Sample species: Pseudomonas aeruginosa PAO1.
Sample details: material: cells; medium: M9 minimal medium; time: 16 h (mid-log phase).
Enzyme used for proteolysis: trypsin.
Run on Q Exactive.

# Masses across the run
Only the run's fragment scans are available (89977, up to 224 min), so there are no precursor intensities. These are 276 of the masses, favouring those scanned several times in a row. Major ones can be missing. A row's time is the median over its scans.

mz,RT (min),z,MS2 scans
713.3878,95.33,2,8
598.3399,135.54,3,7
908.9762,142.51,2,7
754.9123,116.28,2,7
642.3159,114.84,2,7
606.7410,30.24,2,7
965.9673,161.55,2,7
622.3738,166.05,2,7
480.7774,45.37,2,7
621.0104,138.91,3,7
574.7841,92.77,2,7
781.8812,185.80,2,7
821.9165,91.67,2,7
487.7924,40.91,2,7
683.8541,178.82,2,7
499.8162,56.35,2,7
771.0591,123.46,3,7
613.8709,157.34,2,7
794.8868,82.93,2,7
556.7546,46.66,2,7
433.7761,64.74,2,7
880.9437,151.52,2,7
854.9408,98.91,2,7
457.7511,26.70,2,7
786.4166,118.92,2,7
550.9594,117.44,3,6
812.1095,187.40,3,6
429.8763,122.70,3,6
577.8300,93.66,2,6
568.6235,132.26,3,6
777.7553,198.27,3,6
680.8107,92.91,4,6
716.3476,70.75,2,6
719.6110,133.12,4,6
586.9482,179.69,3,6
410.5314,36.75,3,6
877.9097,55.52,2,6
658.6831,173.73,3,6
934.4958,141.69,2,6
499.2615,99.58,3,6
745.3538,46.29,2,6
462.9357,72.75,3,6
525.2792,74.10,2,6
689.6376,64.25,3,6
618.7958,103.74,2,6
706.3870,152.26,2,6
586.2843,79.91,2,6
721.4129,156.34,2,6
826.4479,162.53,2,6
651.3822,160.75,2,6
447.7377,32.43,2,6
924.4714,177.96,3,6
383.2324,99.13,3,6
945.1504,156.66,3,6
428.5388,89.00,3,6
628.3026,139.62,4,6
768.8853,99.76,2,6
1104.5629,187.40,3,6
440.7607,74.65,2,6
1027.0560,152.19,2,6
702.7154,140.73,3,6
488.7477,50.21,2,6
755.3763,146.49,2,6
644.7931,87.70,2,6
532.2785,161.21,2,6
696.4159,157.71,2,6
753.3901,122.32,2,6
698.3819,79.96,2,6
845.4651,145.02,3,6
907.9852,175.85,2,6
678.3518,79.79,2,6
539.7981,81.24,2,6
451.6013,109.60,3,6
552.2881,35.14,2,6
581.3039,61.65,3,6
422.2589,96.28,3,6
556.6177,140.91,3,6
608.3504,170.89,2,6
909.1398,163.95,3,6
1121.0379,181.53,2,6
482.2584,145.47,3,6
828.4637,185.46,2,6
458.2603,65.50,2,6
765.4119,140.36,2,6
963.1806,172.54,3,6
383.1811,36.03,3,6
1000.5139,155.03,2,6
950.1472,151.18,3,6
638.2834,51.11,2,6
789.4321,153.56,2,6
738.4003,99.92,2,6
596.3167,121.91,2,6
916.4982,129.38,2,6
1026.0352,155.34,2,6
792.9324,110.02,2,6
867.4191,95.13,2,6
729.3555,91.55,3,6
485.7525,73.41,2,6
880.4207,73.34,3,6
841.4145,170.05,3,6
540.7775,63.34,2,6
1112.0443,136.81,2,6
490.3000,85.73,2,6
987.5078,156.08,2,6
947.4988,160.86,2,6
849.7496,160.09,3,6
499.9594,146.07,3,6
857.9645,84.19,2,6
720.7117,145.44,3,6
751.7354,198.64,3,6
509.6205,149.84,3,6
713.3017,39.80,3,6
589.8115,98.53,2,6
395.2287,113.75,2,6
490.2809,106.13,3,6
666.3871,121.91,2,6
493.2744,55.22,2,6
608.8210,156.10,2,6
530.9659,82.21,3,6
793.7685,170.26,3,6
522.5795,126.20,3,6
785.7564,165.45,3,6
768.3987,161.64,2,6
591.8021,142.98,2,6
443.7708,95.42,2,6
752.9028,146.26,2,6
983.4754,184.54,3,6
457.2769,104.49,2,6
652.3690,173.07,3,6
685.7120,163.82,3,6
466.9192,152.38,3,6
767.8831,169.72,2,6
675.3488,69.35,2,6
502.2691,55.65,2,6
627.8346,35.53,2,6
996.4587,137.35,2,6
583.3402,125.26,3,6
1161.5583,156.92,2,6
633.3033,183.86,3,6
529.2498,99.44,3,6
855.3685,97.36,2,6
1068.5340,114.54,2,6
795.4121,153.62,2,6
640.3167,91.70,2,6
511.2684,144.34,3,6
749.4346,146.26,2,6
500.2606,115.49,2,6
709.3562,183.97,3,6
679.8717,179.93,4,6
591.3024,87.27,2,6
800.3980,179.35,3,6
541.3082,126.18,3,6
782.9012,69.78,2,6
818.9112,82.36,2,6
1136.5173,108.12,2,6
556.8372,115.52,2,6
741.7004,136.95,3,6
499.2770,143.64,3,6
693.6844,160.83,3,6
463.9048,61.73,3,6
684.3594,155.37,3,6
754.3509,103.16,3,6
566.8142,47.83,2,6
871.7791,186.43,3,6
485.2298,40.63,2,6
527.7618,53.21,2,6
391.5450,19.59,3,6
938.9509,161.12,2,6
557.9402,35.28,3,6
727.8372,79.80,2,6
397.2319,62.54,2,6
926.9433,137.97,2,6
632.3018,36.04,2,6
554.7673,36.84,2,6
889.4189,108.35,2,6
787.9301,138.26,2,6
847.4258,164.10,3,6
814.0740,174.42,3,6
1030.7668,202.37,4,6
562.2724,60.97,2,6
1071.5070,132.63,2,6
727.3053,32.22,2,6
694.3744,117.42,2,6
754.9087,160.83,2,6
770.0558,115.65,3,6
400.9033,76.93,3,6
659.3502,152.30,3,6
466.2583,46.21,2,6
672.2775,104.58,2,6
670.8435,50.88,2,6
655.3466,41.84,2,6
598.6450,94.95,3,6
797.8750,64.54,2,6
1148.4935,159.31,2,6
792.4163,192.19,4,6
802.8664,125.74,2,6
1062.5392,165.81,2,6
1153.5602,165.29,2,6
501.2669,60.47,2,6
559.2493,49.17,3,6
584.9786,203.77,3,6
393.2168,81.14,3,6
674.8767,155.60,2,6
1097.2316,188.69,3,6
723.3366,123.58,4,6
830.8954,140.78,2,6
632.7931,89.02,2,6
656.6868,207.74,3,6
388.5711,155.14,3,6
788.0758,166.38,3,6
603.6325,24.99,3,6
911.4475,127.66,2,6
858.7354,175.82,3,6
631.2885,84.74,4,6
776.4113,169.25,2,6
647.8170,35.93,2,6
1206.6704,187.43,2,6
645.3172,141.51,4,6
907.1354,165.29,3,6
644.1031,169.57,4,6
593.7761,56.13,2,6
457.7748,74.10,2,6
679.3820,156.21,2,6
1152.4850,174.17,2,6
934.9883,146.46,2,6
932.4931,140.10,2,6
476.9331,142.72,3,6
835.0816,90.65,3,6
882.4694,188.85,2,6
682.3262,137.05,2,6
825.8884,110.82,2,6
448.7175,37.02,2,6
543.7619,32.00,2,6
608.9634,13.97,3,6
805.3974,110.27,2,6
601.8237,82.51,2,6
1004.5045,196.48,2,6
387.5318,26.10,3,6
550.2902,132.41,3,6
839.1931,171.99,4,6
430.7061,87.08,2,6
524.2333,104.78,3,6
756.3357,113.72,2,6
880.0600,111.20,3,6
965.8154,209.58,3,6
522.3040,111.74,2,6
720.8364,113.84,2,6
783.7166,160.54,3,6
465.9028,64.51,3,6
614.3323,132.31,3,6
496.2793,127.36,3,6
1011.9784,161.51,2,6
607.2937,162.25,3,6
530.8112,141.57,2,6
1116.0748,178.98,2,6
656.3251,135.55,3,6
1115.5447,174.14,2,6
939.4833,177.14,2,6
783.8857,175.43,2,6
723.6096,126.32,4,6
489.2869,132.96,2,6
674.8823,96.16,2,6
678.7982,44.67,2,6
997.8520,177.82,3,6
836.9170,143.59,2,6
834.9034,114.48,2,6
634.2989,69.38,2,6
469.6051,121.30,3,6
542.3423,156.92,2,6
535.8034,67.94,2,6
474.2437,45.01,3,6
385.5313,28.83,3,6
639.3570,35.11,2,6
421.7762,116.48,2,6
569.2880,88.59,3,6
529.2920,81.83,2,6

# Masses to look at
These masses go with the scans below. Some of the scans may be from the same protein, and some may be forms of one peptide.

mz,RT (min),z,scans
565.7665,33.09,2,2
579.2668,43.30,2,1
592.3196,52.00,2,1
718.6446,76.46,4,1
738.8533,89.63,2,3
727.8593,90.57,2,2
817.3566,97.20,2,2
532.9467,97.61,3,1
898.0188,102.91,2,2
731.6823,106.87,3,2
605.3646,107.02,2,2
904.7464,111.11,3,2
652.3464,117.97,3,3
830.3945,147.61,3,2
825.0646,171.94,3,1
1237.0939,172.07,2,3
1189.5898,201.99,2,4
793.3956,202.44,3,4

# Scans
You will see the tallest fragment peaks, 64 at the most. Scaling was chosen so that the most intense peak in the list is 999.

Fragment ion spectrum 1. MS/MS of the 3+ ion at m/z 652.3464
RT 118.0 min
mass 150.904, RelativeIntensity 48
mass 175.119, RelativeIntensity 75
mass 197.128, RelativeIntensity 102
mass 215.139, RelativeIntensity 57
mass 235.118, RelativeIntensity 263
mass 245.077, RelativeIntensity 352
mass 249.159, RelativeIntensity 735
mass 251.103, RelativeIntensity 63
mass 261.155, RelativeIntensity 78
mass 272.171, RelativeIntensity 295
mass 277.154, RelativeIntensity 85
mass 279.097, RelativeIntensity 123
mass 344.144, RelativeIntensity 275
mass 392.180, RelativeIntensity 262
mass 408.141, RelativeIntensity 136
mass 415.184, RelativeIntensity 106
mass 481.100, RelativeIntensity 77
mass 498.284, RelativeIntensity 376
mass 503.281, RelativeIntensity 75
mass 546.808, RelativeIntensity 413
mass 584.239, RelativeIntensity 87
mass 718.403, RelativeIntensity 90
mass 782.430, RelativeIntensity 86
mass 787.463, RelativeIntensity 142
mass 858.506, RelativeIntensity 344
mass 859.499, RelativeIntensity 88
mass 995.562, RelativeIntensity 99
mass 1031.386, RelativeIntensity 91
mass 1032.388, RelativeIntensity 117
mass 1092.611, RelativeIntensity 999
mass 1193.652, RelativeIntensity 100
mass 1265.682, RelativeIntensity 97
Explained peaks: y1 +R 175.119 | y7 787.463 | y8 +A 858.506 | y9 +H 995.562 | y9 2+ 498.284 | y10 +P 1092.611 | y10 2+ 546.808 | y11 +T 1193.652 | y15 2+ 782.430 | b2 +IY 277.154 | b3 +D 392.180 | a2 249.159 | PH internal 235.118 | DE internal 245.077 | YD-CO internal 251.103 | YD internal 279.097 | DEV internal 344.144 | YDE internal 408.141 | DEVA internal 415.184
Rank 1: IYDEVAATPHAELGLVTR
Probability correct: 90%

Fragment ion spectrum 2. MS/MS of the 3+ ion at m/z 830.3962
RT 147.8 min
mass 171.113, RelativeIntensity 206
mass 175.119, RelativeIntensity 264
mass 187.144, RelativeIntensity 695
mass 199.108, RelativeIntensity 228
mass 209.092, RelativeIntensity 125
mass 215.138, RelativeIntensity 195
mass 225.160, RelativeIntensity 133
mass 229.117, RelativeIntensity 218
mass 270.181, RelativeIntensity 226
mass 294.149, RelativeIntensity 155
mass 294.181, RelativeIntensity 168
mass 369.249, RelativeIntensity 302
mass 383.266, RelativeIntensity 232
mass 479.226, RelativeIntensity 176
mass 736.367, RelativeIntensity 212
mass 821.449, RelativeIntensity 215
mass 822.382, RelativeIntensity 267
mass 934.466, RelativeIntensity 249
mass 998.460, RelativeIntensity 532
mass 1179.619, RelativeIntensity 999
Explained peaks: y2 +M[+15.9949]K 294.149 | y4 +NA 479.226 | y7 +GVT 736.367 | y9 +FD 998.460 | b2 +TL 215.138 | y9-CH4SO 934.466 | a2 187.144
Rank 1: TLEETGGTYVEPTIFDGVTNAM[+15.9949]K
Probability correct: 60%
Other possibilities: none of these [40%]

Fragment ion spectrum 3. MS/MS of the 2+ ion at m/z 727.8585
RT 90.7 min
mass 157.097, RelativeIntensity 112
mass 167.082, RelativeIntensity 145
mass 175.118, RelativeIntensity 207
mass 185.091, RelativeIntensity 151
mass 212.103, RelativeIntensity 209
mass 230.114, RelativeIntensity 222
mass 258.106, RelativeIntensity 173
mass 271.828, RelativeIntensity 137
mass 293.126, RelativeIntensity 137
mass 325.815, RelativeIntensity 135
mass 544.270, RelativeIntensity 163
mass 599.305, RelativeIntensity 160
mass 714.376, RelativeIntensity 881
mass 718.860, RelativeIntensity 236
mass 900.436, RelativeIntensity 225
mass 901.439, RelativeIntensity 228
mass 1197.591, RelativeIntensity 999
Explained peaks: y1 +R 175.118 | y6 714.376 | y8 +GE 900.436 | y11 +PSL 1197.591 | y11 2+ 599.305 | b2 +QE 258.106 | a2 230.114 | precursor-H2O 2+ 718.860 | PS-CO internal 157.097 | PS-H2O internal 167.082 | PS internal 185.091 | y8 iso1 901.439
Rank 1: QEPSLGEPLAEER
Probability correct: 90%

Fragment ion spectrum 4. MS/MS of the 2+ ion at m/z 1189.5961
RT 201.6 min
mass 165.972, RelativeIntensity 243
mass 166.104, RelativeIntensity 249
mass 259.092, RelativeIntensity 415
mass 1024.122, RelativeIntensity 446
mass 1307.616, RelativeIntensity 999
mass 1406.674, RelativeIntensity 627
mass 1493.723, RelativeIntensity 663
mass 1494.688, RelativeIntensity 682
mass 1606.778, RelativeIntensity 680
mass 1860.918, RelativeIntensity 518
Explained peaks: y11 1307.616 | y12 +V 1406.674 | y13 +S 1493.723 | y14 +L 1606.778 | b2 +EE 259.092
Rank 1: EEIFGPVLSVIEFEDAEEAVR
Probability correct: 90%

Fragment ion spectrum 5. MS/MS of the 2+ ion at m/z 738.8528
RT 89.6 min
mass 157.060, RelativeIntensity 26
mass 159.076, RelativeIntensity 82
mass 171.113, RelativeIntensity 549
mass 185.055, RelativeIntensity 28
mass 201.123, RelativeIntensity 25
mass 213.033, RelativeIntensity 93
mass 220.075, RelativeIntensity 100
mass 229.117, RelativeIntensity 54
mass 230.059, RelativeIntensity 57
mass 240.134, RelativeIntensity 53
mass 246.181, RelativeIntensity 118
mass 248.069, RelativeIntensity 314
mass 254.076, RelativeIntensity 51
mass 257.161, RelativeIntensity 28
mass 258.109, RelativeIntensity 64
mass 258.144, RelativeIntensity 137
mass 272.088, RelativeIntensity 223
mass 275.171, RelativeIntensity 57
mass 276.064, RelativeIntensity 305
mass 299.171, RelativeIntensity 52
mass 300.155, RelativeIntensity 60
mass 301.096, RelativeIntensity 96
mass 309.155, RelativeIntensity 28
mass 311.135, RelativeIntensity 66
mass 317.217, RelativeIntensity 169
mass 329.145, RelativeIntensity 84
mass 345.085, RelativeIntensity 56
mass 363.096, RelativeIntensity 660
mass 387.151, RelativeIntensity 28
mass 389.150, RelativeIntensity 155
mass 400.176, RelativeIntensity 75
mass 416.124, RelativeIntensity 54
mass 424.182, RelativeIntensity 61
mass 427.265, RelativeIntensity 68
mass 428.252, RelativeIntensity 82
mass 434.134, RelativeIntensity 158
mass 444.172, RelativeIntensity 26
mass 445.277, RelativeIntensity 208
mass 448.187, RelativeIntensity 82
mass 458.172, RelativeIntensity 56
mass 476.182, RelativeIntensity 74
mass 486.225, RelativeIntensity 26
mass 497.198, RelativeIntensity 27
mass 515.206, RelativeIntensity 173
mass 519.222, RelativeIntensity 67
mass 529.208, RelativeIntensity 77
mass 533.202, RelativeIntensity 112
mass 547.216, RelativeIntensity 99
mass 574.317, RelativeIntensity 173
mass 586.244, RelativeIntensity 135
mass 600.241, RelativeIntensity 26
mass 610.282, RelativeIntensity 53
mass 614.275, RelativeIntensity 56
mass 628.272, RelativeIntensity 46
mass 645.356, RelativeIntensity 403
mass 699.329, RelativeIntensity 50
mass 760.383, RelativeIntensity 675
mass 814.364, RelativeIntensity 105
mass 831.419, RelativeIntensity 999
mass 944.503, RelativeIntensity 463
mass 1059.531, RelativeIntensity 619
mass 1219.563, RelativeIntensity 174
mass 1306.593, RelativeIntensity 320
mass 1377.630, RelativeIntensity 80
Explained peaks: y2 +VK 246.181 | y3 +A 317.217 | y4 +Q 445.277 | y5 +E 574.317 | y6 +A 645.356 | y7 +D 760.383 | y8 +A 831.419 | y9 +L 944.503 | y10 +D 1059.531 | y11 +C[+57.0215] 1219.563 | y11 2+ 610.282 | y12 +S 1306.593 | y13 +A 1377.630 | b2 +VA 171.113 | b3 +S 258.144 | b5 +C[+57.0215]D 533.202 | y4-H2O 427.265 | y4-NH3 428.252 | b3-H2O 240.134 | b6-H2O 628.272 | AS internal 159.076 | DL-CO internal 201.123 | SC[+57.0215]-CO internal 220.075 | DL internal 229.117 | SC[+57.0215]-H2O internal 230.059 | SC[+57.0215] internal 248.069 | EQ internal 258.109 | C[+57.0215]D internal 276.064 | QAV internal 299.171 | DLA internal 300.155 | AEQ-H2O internal 311.135 | AEQ internal 329.145 | SC[+57.0215]D-H2O internal 345.085 | SC[+57.0215]D internal 363.096 | ADAE internal 387.151 | C[+57.0215]DL internal 389.150 | ASC[+57.0215]D internal 434.134 | DAEQ internal 444.172 | SC[+57.0215]DL internal 476.182
Rank 1: VASC[+57.0215]DLADAEQAVK
Probability correct: 99%

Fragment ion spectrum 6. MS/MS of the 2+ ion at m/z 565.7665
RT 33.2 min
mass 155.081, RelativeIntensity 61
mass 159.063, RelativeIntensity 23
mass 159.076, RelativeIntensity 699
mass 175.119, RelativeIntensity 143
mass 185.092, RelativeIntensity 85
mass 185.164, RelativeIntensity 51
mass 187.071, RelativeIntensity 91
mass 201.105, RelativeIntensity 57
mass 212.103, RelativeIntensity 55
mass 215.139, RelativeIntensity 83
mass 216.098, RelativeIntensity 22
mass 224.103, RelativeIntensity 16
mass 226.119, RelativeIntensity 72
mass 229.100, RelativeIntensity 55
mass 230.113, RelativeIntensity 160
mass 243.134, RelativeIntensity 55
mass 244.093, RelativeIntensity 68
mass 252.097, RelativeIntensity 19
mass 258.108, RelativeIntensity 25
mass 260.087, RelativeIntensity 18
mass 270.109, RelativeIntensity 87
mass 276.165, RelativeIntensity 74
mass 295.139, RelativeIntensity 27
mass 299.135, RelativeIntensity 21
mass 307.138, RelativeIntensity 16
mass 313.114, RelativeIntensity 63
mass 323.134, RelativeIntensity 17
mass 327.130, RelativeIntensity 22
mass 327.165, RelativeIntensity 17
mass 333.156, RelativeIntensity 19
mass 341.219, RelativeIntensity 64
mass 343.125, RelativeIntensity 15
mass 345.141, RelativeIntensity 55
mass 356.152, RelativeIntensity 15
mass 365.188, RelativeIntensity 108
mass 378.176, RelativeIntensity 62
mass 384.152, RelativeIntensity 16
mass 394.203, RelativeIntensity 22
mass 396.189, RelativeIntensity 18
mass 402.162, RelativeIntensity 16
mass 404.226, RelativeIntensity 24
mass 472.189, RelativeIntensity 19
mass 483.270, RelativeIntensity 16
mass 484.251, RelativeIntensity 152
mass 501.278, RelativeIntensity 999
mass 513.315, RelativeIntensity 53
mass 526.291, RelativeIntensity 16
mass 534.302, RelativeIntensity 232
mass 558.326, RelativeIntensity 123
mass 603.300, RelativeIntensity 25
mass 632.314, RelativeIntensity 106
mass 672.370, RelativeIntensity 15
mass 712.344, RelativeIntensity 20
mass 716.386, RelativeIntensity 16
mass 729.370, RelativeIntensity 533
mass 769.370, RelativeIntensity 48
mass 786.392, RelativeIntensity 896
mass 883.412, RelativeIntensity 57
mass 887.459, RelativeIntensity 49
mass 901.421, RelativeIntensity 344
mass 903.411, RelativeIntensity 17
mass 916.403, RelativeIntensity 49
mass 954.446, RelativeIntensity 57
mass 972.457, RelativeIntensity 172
Explained peaks: none made
Rank 1: no reliable match

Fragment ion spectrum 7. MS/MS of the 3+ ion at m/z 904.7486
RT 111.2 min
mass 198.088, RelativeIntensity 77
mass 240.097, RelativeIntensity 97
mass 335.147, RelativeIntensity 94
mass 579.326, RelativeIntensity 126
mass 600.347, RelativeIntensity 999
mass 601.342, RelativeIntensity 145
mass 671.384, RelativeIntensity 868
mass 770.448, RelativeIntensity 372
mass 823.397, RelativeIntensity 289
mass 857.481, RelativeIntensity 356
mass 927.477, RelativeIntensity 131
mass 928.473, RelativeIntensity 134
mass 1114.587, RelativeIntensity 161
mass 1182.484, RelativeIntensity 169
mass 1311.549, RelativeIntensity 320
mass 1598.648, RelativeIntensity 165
Explained peaks: y6 600.347 | y7 +A 671.384 | y8 +V 770.448 | y9 +S 857.481 | y11 +EQ 1114.587 | b6 579.326 | b8 +DE 823.397 | b11 +DDE 1182.484 | b15 1598.648
Rank 1: HGLSALDEDDEESAEEQSVAPLGSAR
Probability correct: 90%

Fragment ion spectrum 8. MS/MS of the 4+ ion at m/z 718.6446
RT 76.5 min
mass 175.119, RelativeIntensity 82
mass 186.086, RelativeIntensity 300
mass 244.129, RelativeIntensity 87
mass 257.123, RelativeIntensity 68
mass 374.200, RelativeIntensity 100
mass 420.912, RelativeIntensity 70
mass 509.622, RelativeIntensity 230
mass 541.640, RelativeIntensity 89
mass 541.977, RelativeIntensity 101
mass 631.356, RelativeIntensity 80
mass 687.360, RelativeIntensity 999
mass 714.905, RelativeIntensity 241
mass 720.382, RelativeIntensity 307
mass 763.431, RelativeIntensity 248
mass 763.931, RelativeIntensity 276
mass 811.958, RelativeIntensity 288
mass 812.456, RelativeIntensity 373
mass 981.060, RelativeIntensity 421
Explained peaks: y1 +R 175.119 | y13 3+ 420.912 | y15 2+ +PA 714.905 | y16 2+ +P 763.431 | y17 2+ +P 811.958 | y17 3+ 541.640 | y21 2+ 981.060 | b2 +AN 186.086 | b3 +A 257.123 | y17 3+ iso1 541.977 | y16 2+ iso1 763.931 | y17 2+ iso1 812.456
Rank 1: ANAPSAAEAKPVAAPPPAPSVAAAPPAARPR
Probability correct: 90%

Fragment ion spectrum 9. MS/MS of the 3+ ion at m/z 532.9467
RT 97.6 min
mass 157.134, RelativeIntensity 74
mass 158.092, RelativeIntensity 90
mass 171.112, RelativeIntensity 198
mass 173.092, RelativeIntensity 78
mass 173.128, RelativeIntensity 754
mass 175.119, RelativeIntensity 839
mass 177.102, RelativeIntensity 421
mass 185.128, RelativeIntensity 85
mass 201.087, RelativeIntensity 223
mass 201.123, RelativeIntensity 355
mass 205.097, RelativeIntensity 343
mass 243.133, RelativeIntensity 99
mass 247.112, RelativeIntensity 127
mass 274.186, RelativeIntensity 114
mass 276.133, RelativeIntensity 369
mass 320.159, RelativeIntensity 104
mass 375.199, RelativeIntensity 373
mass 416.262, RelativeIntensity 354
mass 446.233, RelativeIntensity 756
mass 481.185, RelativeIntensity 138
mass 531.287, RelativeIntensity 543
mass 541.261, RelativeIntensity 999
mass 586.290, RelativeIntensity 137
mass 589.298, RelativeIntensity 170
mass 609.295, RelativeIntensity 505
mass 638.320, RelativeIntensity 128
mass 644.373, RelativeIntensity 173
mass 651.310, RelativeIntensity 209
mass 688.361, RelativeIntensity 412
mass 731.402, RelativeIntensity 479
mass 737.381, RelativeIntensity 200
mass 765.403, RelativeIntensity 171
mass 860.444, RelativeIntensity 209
Explained peaks: y1 +R 175.119 | y3 +QL 416.262 | y4 +D 531.287 | y5 +L 644.373 | y6 +S 731.402 | y7 +E 860.444 | b5 541.261 | b6 +P 638.320 | b7 +V 737.381 | y1-NH3 158.092
Rank 1: KPDEAPVESLDQLR
Probability correct: 99%

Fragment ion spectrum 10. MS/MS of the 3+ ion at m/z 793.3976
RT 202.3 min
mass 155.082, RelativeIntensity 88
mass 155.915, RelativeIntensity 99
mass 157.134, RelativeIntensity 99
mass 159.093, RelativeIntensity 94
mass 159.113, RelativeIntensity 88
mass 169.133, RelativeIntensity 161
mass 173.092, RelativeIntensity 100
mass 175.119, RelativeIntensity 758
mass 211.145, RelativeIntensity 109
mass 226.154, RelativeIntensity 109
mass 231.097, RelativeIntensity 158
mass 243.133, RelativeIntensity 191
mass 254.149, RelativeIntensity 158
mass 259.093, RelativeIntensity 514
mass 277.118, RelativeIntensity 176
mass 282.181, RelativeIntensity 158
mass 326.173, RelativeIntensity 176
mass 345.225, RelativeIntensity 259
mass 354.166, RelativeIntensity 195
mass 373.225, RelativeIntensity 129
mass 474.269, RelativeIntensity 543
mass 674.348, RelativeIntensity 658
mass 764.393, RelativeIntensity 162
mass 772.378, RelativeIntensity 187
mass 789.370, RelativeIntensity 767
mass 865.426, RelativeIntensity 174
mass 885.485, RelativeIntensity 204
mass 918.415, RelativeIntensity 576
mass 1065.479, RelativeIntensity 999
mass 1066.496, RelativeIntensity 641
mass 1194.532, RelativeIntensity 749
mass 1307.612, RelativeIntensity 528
Explained peaks: y1 +R 175.119 | y3 +AV 345.225 | y4 +E 474.269 | y6 +AE 674.348 | y7 +D 789.370 | y8 +E 918.415 | y9 +F 1065.479 | y10 +E 1194.532 | y11 +I 1307.612 | b2 +EE 259.093 | b7 772.378 | b8 +L 885.485 | b3-H2O 354.166 | a2 231.097 | GP internal 155.082 | EI internal 243.133 | GPV internal 254.149 | EF internal 277.118
Rank 1: EEIFGPVLSVIEFEDAEEAVR
Probability correct: 99%

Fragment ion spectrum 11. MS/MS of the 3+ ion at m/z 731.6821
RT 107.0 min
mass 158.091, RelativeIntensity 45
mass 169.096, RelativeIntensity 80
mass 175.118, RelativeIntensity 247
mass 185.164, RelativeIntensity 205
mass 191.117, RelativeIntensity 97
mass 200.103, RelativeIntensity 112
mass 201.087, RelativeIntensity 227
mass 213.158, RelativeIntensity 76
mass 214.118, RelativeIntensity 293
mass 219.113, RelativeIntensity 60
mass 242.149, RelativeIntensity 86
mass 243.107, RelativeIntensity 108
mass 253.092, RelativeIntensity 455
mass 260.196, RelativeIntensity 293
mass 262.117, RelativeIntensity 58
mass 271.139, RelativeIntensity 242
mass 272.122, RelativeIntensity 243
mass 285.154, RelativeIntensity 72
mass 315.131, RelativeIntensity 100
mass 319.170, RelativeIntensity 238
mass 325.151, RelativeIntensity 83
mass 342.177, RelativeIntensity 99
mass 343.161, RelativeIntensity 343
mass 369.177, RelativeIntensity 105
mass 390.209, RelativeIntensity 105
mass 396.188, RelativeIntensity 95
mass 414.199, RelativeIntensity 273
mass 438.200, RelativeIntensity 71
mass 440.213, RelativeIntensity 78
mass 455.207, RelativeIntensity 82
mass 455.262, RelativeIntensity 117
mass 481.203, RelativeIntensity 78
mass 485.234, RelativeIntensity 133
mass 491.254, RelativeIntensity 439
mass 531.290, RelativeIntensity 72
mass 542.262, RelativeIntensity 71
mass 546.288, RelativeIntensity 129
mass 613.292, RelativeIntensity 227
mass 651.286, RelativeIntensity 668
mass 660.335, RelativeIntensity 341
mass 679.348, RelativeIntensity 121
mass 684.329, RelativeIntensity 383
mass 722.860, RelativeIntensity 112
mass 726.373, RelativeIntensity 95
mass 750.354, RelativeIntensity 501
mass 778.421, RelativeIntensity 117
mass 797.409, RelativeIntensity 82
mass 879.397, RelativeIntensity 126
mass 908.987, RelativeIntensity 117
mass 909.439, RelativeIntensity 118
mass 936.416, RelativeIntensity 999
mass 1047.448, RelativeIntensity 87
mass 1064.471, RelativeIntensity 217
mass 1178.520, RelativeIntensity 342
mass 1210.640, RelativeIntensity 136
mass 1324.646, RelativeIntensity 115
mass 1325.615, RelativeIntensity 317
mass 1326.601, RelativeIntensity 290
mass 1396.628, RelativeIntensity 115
Explained peaks: y1 +R 175.118 | y3 +GS 319.170 | y4 +A 390.209 | y5 +T 491.254 | y6 +C[+57.0215] 651.286 | y7 +V 750.354 | y8 +E 879.397 | y9 +G 936.416 | y10 +Q 1064.471 | y11 +N 1178.520 | y13 +AF 1396.628 | b3 +AAA 214.118 | b4 +E 343.161 | b5 +A 414.199 | b6 +A 485.234 | b8 +AG 613.292 | b9 +A 684.329 | b10 +I 797.409 | y1-NH3 158.091 | y10-NH3 1047.448 | b4-H2O 325.151 | b5-H2O 396.188 | AF-CO internal 191.117 | AAG internal 200.103 | AE internal 201.087 | AF internal 219.113 | GAI internal 242.149 | NQ internal 243.107 | FN internal 262.117 | AAAG internal 271.139 | AAE internal 272.122 | QGE internal 315.131
Rank 1: AAAEAAAGAIAFNQGEVC[+57.0215]TAGSR
Probability correct: 99%

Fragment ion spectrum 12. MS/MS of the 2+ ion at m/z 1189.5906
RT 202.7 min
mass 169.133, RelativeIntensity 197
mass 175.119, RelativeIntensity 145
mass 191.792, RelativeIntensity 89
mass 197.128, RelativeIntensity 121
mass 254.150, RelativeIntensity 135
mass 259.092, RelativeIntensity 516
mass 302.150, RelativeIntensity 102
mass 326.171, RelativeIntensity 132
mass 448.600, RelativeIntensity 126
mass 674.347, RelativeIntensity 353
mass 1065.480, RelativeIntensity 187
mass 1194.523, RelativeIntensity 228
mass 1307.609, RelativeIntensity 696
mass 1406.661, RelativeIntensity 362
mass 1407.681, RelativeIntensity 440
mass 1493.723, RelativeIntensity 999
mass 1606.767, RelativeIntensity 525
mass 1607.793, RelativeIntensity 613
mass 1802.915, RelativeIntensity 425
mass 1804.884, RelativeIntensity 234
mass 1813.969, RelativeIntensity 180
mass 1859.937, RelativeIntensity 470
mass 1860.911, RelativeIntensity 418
The same neutral mass as scan 10, in a different charge state and at about the same time. Shared peaks include that scan's b2, y1, y6, y9, y10 and y11.
Explained peaks: y1 +R 175.119 | y6 674.347 | y9 +FED 1065.480 | y10 +E 1194.523 | y11 +I 1307.609 | y12 +V 1406.661 | y13 +S 1493.723 | y16 +PVL 1802.915 | y17 +G 1859.937 | b2 +EE 259.092 | PV-CO internal 169.133 | PV internal 197.128 | GPV internal 254.150 | FGP internal 302.150
Rank 1: EEIFGPVLSVIEFEDAEEAVR
Probability correct: 99%

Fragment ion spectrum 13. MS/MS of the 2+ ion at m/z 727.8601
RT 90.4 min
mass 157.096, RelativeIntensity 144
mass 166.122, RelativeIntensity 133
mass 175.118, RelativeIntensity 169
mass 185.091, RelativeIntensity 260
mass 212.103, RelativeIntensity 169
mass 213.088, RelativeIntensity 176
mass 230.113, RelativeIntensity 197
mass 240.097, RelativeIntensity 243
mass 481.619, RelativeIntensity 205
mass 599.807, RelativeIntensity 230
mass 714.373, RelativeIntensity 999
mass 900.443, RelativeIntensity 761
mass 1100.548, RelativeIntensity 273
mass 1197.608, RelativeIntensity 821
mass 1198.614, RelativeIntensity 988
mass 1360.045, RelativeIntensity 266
The same precursor as scan 3 and at about the same time. Recurring here: that scan's y1, y6, y8 and y11.
Explained peaks: y1 +R 175.118 | y6 714.373 | y8 +GE 900.443 | y10 +SL 1100.548 | y11 +P 1197.608 | b2-H2O 240.097 | a2 230.113 | PS-CO internal 157.096 | PS internal 185.091 | y11 iso1 1198.614
Rank 1: QEPSLGEPLAEER
Probability correct: 90%

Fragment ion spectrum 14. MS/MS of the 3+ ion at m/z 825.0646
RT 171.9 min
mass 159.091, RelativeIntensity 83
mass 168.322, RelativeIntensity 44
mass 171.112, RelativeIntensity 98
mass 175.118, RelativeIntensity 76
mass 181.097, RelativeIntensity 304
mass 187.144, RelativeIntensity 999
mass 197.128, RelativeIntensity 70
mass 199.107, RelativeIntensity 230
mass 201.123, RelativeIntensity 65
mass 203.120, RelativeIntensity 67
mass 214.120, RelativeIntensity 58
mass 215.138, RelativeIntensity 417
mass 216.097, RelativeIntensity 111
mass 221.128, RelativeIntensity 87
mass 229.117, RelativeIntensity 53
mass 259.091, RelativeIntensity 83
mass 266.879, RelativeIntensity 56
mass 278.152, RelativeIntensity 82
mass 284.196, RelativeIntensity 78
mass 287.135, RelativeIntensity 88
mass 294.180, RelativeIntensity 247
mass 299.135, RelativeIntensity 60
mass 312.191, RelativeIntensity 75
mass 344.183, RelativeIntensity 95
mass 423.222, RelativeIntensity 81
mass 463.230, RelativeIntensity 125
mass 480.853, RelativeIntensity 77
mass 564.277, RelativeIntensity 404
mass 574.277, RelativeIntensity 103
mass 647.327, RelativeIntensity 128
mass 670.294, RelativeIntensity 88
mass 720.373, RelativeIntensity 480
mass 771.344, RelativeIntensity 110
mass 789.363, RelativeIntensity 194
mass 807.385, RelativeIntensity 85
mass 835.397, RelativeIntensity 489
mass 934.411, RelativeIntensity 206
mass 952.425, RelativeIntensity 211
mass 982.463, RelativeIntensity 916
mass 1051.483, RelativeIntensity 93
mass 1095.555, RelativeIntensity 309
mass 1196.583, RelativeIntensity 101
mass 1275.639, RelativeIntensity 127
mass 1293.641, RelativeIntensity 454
Explained peaks: y2 +MK 278.152 | y4 +NA 463.230 | y5 +T 564.277 | y7 +GV 720.373 | y8 +D 835.397 | y9 +F 982.463 | y10 +I 1095.555 | y11 +T 1196.583 | y12 +P 1293.641 | y12 2+ 647.327 | b2 +TL 215.138 | b3 +E 344.183 | b5 +ET 574.277 | b8 +GGT 789.363 | b9 +Y 952.425 | b10 +V 1051.483 | y12-H2O 1275.639 | b2-H2O 197.128 | b7-H2O 670.294 | b8-H2O 771.344 | b9-H2O 934.411 | a2 187.144 | PT-CO internal 171.112 | PT-H2O internal 181.097 | PT internal 199.107 | VT internal 201.123 | TN internal 216.097 | VE internal 229.117 | EE internal 259.091 | TNA internal 287.135 | PTI-H2O internal 294.180 | PTI internal 312.191
Rank 1: TLEETGGTYVEPTIFDGVTNAMK
Probability correct: 99%

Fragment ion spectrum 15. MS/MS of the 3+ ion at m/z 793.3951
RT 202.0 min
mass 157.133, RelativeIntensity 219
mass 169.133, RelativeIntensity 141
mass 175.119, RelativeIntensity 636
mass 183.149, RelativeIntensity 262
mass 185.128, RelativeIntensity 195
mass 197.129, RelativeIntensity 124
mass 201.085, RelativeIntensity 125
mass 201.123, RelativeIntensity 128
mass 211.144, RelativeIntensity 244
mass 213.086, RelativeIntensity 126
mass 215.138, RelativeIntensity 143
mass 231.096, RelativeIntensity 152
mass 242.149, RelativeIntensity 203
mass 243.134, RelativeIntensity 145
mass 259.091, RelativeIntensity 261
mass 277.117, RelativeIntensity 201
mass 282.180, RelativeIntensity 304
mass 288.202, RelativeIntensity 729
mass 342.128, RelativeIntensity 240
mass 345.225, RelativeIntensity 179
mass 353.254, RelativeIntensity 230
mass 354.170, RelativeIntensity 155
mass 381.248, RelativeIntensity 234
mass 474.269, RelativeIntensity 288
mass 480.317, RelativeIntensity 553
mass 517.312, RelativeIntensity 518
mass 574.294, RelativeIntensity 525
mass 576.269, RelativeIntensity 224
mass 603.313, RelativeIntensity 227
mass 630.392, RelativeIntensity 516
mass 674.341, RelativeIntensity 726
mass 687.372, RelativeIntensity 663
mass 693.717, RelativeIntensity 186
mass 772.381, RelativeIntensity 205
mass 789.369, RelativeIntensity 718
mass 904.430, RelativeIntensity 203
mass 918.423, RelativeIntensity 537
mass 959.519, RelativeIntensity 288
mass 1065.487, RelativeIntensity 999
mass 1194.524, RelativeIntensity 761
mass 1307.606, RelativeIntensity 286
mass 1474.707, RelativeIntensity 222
The same neutral mass as scan 12, at another charge. The peaks in common include scan 12's b2, y1, y6, y9, y10 and y11.
Explained peaks: y1 +R 175.119 | y3 +AV 345.225 | y4 +E 474.269 | y5 +E 603.313 | y6 +A 674.341 | y7 +D 789.369 | y8 +E 918.423 | y9 +F 1065.487 | y10 +E 1194.524 | y11 +I 1307.606 | b2 +EE 259.091 | b5 +IFG 576.269 | b7 +PV 772.381 | b3-H2O 354.170 | a2 231.096 | PV-CO internal 169.133 | PV internal 197.129 | AE internal 201.085 | LS internal 201.123 | EI-CO internal 215.138 | EI internal 243.134 | EF internal 277.117
Rank 1: EEIFGPVLSVIEFEDAEEAVR
Probability correct: 99%

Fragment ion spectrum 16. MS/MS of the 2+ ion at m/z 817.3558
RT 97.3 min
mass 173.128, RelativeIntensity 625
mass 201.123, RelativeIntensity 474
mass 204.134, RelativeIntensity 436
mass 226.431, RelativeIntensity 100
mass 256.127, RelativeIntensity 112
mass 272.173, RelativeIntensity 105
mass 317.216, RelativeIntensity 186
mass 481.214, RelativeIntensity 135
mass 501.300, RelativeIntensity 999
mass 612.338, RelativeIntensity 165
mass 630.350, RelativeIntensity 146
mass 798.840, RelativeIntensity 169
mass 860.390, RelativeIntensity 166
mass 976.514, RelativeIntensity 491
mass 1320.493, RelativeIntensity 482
Explained peaks: y2 +GK 204.134 | y3 +L 317.216 | y5 +PS 501.300 | y6 +E 630.350 | y8 +DD 860.390 | y12 1320.493 | b2 +LS 201.123 | y6-H2O 612.338 | a2 173.128
Rank 1: LSLDDDDDDEPSLGK
Probability correct: 99%

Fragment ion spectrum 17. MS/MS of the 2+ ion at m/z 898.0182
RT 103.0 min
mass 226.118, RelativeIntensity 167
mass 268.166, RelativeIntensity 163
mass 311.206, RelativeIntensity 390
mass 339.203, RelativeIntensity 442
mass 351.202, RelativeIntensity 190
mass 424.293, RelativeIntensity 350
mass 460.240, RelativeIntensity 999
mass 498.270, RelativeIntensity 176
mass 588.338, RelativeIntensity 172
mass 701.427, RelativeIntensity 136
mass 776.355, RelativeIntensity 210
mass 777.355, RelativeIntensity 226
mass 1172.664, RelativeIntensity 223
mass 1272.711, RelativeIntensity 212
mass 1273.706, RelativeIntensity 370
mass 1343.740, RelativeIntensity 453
Explained peaks: y4 460.240 | y5 +K 588.338 | y6 +L 701.427 | y12 1272.711 | y13 +A 1343.740 | b3 +LGP 268.166 | b4 +A 339.203 | a4 311.206 | GPA internal 226.118
Rank 1: LGPALATGNSVILKPSEK
Probability correct: 90%

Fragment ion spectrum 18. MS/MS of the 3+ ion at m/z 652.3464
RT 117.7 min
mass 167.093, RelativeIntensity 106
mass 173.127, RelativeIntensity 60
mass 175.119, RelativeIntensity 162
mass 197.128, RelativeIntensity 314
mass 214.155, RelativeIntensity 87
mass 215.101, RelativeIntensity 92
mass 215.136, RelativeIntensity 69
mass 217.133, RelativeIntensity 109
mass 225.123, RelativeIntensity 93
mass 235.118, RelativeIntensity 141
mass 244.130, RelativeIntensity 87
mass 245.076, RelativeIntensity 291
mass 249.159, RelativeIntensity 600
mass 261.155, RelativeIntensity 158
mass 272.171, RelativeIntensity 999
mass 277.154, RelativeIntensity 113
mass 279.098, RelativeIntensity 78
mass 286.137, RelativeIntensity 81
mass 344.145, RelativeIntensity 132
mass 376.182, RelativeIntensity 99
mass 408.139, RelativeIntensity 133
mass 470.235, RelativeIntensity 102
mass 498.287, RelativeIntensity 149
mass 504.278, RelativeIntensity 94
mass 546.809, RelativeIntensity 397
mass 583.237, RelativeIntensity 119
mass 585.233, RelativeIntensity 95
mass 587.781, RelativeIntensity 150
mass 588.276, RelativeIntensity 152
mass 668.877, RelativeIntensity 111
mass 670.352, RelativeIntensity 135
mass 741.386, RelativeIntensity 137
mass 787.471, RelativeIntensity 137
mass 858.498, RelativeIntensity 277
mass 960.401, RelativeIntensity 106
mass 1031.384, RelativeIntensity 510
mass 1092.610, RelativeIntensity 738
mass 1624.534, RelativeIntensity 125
Same precursor as scan 1 and at about the same time. Recurring here: scan 1's b2, y1, y7, y8, y9 2+, y10 and y10 2+.
Explained peaks: y1 +R 175.119 | y7 787.471 | y8 +A 858.498 | y9 2+ +H 498.287 | y10 +P 1092.610 | y10 2+ 546.809 | b2 +IY 277.154 | a2 249.159 | AAT internal 244.130 | DEV internal 344.145 | YDE internal 408.139
Rank 1: IYDEVAATPHAELGLVTR
Probability correct: 90%

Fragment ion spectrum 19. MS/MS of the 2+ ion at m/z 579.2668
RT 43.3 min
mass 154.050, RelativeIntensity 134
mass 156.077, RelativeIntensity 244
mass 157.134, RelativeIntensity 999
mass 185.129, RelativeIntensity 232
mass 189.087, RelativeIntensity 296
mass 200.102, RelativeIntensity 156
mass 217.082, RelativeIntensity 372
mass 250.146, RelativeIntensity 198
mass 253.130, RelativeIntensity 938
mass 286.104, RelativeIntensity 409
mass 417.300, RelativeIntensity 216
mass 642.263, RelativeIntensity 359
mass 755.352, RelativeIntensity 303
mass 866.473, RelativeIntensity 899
Explained peaks: y1 +H 156.077 | y2 +P 253.130 | y5 +TQC[+57.0215] 642.263 | y6 +I 755.352 | b2 +SE 217.082 | b3-H2O 286.104 | a2 189.087
Rank 1: SESVITQC[+57.0215]PH
Probability correct: 99%

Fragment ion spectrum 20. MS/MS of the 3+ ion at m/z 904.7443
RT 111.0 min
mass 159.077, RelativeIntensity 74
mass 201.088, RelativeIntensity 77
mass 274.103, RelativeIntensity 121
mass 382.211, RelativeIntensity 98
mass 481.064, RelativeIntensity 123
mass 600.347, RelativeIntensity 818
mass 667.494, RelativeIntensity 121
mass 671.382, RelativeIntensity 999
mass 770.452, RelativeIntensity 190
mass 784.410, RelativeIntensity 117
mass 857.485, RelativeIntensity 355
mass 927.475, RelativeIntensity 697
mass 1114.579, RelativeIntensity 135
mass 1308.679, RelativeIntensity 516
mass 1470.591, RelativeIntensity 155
The same precursor as scan 7 and at about the same time. Recurring here: scan 7's y6, y7, y8, y9 and y11.
Explained peaks: y6 600.347 | y7 +A 671.382 | y8 +V 770.452 | y9 +S 857.485 | y11 +EQ 1114.579 | SA internal 159.077 | AE internal 201.088
Rank 1: HGLSALDEDDEESAEEQSVAPLGSAR
Probability correct: 60%
Other possibilities: none of these [40%]

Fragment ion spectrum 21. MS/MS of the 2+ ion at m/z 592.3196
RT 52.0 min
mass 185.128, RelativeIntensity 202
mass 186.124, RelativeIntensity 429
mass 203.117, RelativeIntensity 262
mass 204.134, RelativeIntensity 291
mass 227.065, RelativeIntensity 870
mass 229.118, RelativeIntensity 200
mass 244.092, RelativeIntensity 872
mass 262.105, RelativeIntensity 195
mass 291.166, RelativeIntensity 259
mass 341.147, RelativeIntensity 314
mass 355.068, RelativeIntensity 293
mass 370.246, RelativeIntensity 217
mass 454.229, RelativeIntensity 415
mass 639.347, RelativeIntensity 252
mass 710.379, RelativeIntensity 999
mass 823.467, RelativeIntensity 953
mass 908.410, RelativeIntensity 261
Explained peaks: b3 +AGD 244.092 | b4 +P 341.147 | b5 +L 454.229
Rank 1: AGDPLIVVEDR
Probability correct: 90%

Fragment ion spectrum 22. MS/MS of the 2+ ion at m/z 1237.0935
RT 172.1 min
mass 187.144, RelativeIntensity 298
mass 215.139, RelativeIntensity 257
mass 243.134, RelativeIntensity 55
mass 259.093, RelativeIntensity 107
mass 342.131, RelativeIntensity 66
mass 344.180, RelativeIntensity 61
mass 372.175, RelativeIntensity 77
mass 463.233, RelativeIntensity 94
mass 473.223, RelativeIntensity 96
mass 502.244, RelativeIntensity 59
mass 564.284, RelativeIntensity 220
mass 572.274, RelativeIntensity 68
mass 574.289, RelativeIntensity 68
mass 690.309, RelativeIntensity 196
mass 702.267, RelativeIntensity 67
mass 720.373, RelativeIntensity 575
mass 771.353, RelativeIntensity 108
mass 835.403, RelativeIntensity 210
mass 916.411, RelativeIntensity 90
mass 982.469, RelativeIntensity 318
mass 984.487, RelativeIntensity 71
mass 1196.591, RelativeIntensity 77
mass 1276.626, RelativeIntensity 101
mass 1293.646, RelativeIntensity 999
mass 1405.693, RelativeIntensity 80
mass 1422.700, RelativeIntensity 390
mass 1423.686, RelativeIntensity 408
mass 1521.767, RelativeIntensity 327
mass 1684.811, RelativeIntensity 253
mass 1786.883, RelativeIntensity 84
Same neutral mass as scan 14, at another charge and at about the same time. Shared peaks include scan 14's b3, y4, y5, y7, y8, y9, y11 and y12.
Explained peaks: y4 463.233 | y5 +T 564.284 | y7 +GV 720.373 | y8 +D 835.403 | y9 +F 982.469 | y11 +TI 1196.591 | y12 +P 1293.646 | y13 +E 1422.700 | y14 +V 1521.767 | y15 +Y 1684.811 | b2 +TL 215.139 | b3 +E 344.180 | b4 +E 473.223 | y12-NH3 1276.626 | y13-NH3 1405.693 | b8-H2O 771.353 | a2 187.144 | LE internal 243.134 | EE internal 259.093 | LEE internal 372.175 | PTIFD internal 574.289
Rank 1: TLEETGGTYVEPTIFDGVTNAMK
Probability correct: 99%

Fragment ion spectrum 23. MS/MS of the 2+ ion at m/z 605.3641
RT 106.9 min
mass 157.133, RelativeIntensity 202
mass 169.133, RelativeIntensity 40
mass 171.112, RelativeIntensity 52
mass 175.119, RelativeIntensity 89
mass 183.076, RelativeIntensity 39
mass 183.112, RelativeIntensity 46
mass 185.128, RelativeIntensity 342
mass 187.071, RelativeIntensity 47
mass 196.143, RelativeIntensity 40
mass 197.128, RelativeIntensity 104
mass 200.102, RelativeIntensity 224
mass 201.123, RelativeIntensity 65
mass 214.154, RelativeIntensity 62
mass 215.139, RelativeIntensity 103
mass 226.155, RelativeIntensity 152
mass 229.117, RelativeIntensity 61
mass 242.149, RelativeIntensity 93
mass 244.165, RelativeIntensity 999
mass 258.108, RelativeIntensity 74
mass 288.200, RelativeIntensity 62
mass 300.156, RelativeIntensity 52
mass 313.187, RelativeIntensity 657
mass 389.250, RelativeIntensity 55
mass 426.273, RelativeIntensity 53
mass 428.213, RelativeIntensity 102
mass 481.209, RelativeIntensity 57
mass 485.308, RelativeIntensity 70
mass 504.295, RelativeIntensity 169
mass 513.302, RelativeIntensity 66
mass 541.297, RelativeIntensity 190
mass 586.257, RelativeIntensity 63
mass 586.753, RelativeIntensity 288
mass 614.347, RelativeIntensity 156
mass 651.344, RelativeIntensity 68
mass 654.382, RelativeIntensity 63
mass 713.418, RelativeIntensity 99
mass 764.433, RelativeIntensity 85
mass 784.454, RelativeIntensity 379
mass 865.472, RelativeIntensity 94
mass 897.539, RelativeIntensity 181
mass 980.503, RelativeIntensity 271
Explained peaks: y2 +PK 244.165 | y5 +AGI 485.308 | y6 +E 614.347 | y7 +V 713.418 | y8 +A 784.454 | y9 +L 897.539 | y10 2+ +Q 513.302 | b2 +IA 185.128 | b3 +Q 313.187 | b4 +L 426.273 | y2-H2O 226.155 | y10-H2O 2+ 504.295 | a2 157.133 | AV internal 171.112 | AQ internal 200.102 | VE-CO internal 201.123 | QL-CO internal 214.154 | VE internal 229.117 | QL internal 242.149 | EAG internal 258.108 | AVE internal 300.156
Rank 1: IAQLAVEAGIPK
Probability correct: 99%

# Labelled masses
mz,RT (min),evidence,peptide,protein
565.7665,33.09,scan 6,unassigned,-
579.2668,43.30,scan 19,SESVITQC[+57.0215]PH,Zinc finger/thioredoxin putative domain-containing protein (Q9HUW2)
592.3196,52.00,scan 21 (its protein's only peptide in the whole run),AGDPLIVVEDR,Integrating conjugative element protein (A0A0N9ZY35) (rests on one peptide)
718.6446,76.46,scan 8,ANAPSAAEAKPVAAPPPAPSVAAAPPAARPR,Zinc finger/thioredoxin putative domain-containing protein (Q9HUW2)
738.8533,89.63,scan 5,VASC[+57.0215]DLADAEQAVK,Probable aldehyde dehydrogenase (Q9HTP2)
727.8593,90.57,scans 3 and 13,QEPSLGEPLAEER,Zinc finger/thioredoxin putative domain-containing protein (Q9HUW2)
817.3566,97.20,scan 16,LSLDDDDDDEPSLGK,Zinc finger/thioredoxin putative domain-containing protein (Q9HUW2)
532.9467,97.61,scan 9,KPDEAPVESLDQLR,Zinc finger/thioredoxin putative domain-containing protein (Q9HUW2)
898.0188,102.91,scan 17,LGPALATGNSVILKPSEK,Probable aldehyde dehydrogenase (Q9HTP2)
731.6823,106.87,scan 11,AAAEAAAGAIAFNQGEVC[+57.0215]TAGSR,Probable aldehyde dehydrogenase (Q9HTP2)
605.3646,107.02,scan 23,IAQLAVEAGIPK,Probable aldehyde dehydrogenase (Q9HTP2)
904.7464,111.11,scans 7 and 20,HGLSALDEDDEESAEEQSVAPLGSAR,Zinc finger/thioredoxin putative domain-containing protein (Q9HUW2)
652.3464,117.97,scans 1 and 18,IYDEVAATPHAELGLVTR,Probable aldehyde dehydrogenase (Q9HTP2)
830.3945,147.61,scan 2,TLEETGGTYVEPTIFDGVTNAM[+15.9949]K (uncertain),"Probable aldehyde dehydrogenase (Q9HTP2), if the peptide is right"
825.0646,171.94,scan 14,TLEETGGTYVEPTIFDGVTNAMK,Probable aldehyde dehydrogenase (Q9HTP2)
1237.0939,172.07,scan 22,TLEETGGTYVEPTIFDGVTNAMK,Probable aldehyde dehydrogenase (Q9HTP2)
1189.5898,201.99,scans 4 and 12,EEIFGPVLSVIEFEDAEEAVR,Probable aldehyde dehydrogenase (Q9HTP2)
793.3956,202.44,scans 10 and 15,EEIFGPVLSVIEFEDAEEAVR,Probable aldehyde dehydrogenase (Q9HTP2)

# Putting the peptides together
- Scans 1, 4, 5, 10, 11, 12, 14, 15, 17, 18, 22 and 23: 7 peptides of Probable aldehyde dehydrogenase (PA5312, Q9HTP2). These scans cover residues 51-64, 138-155, 178-195, 203-214, 285-307, 374-396 and 400-420 of its 497 residues. Scan 2 may belong here too.
- Scans 3, 7, 8, 9, 13, 16 and 19: 6 peptides of Zinc finger/thioredoxin putative domain-containing protein (PA4851, Q9HUW2). These scans cover residues 2-11, 52-82, 163-175, 192-206 and 209-248 of its 421 residues. Scan 20 may belong here too.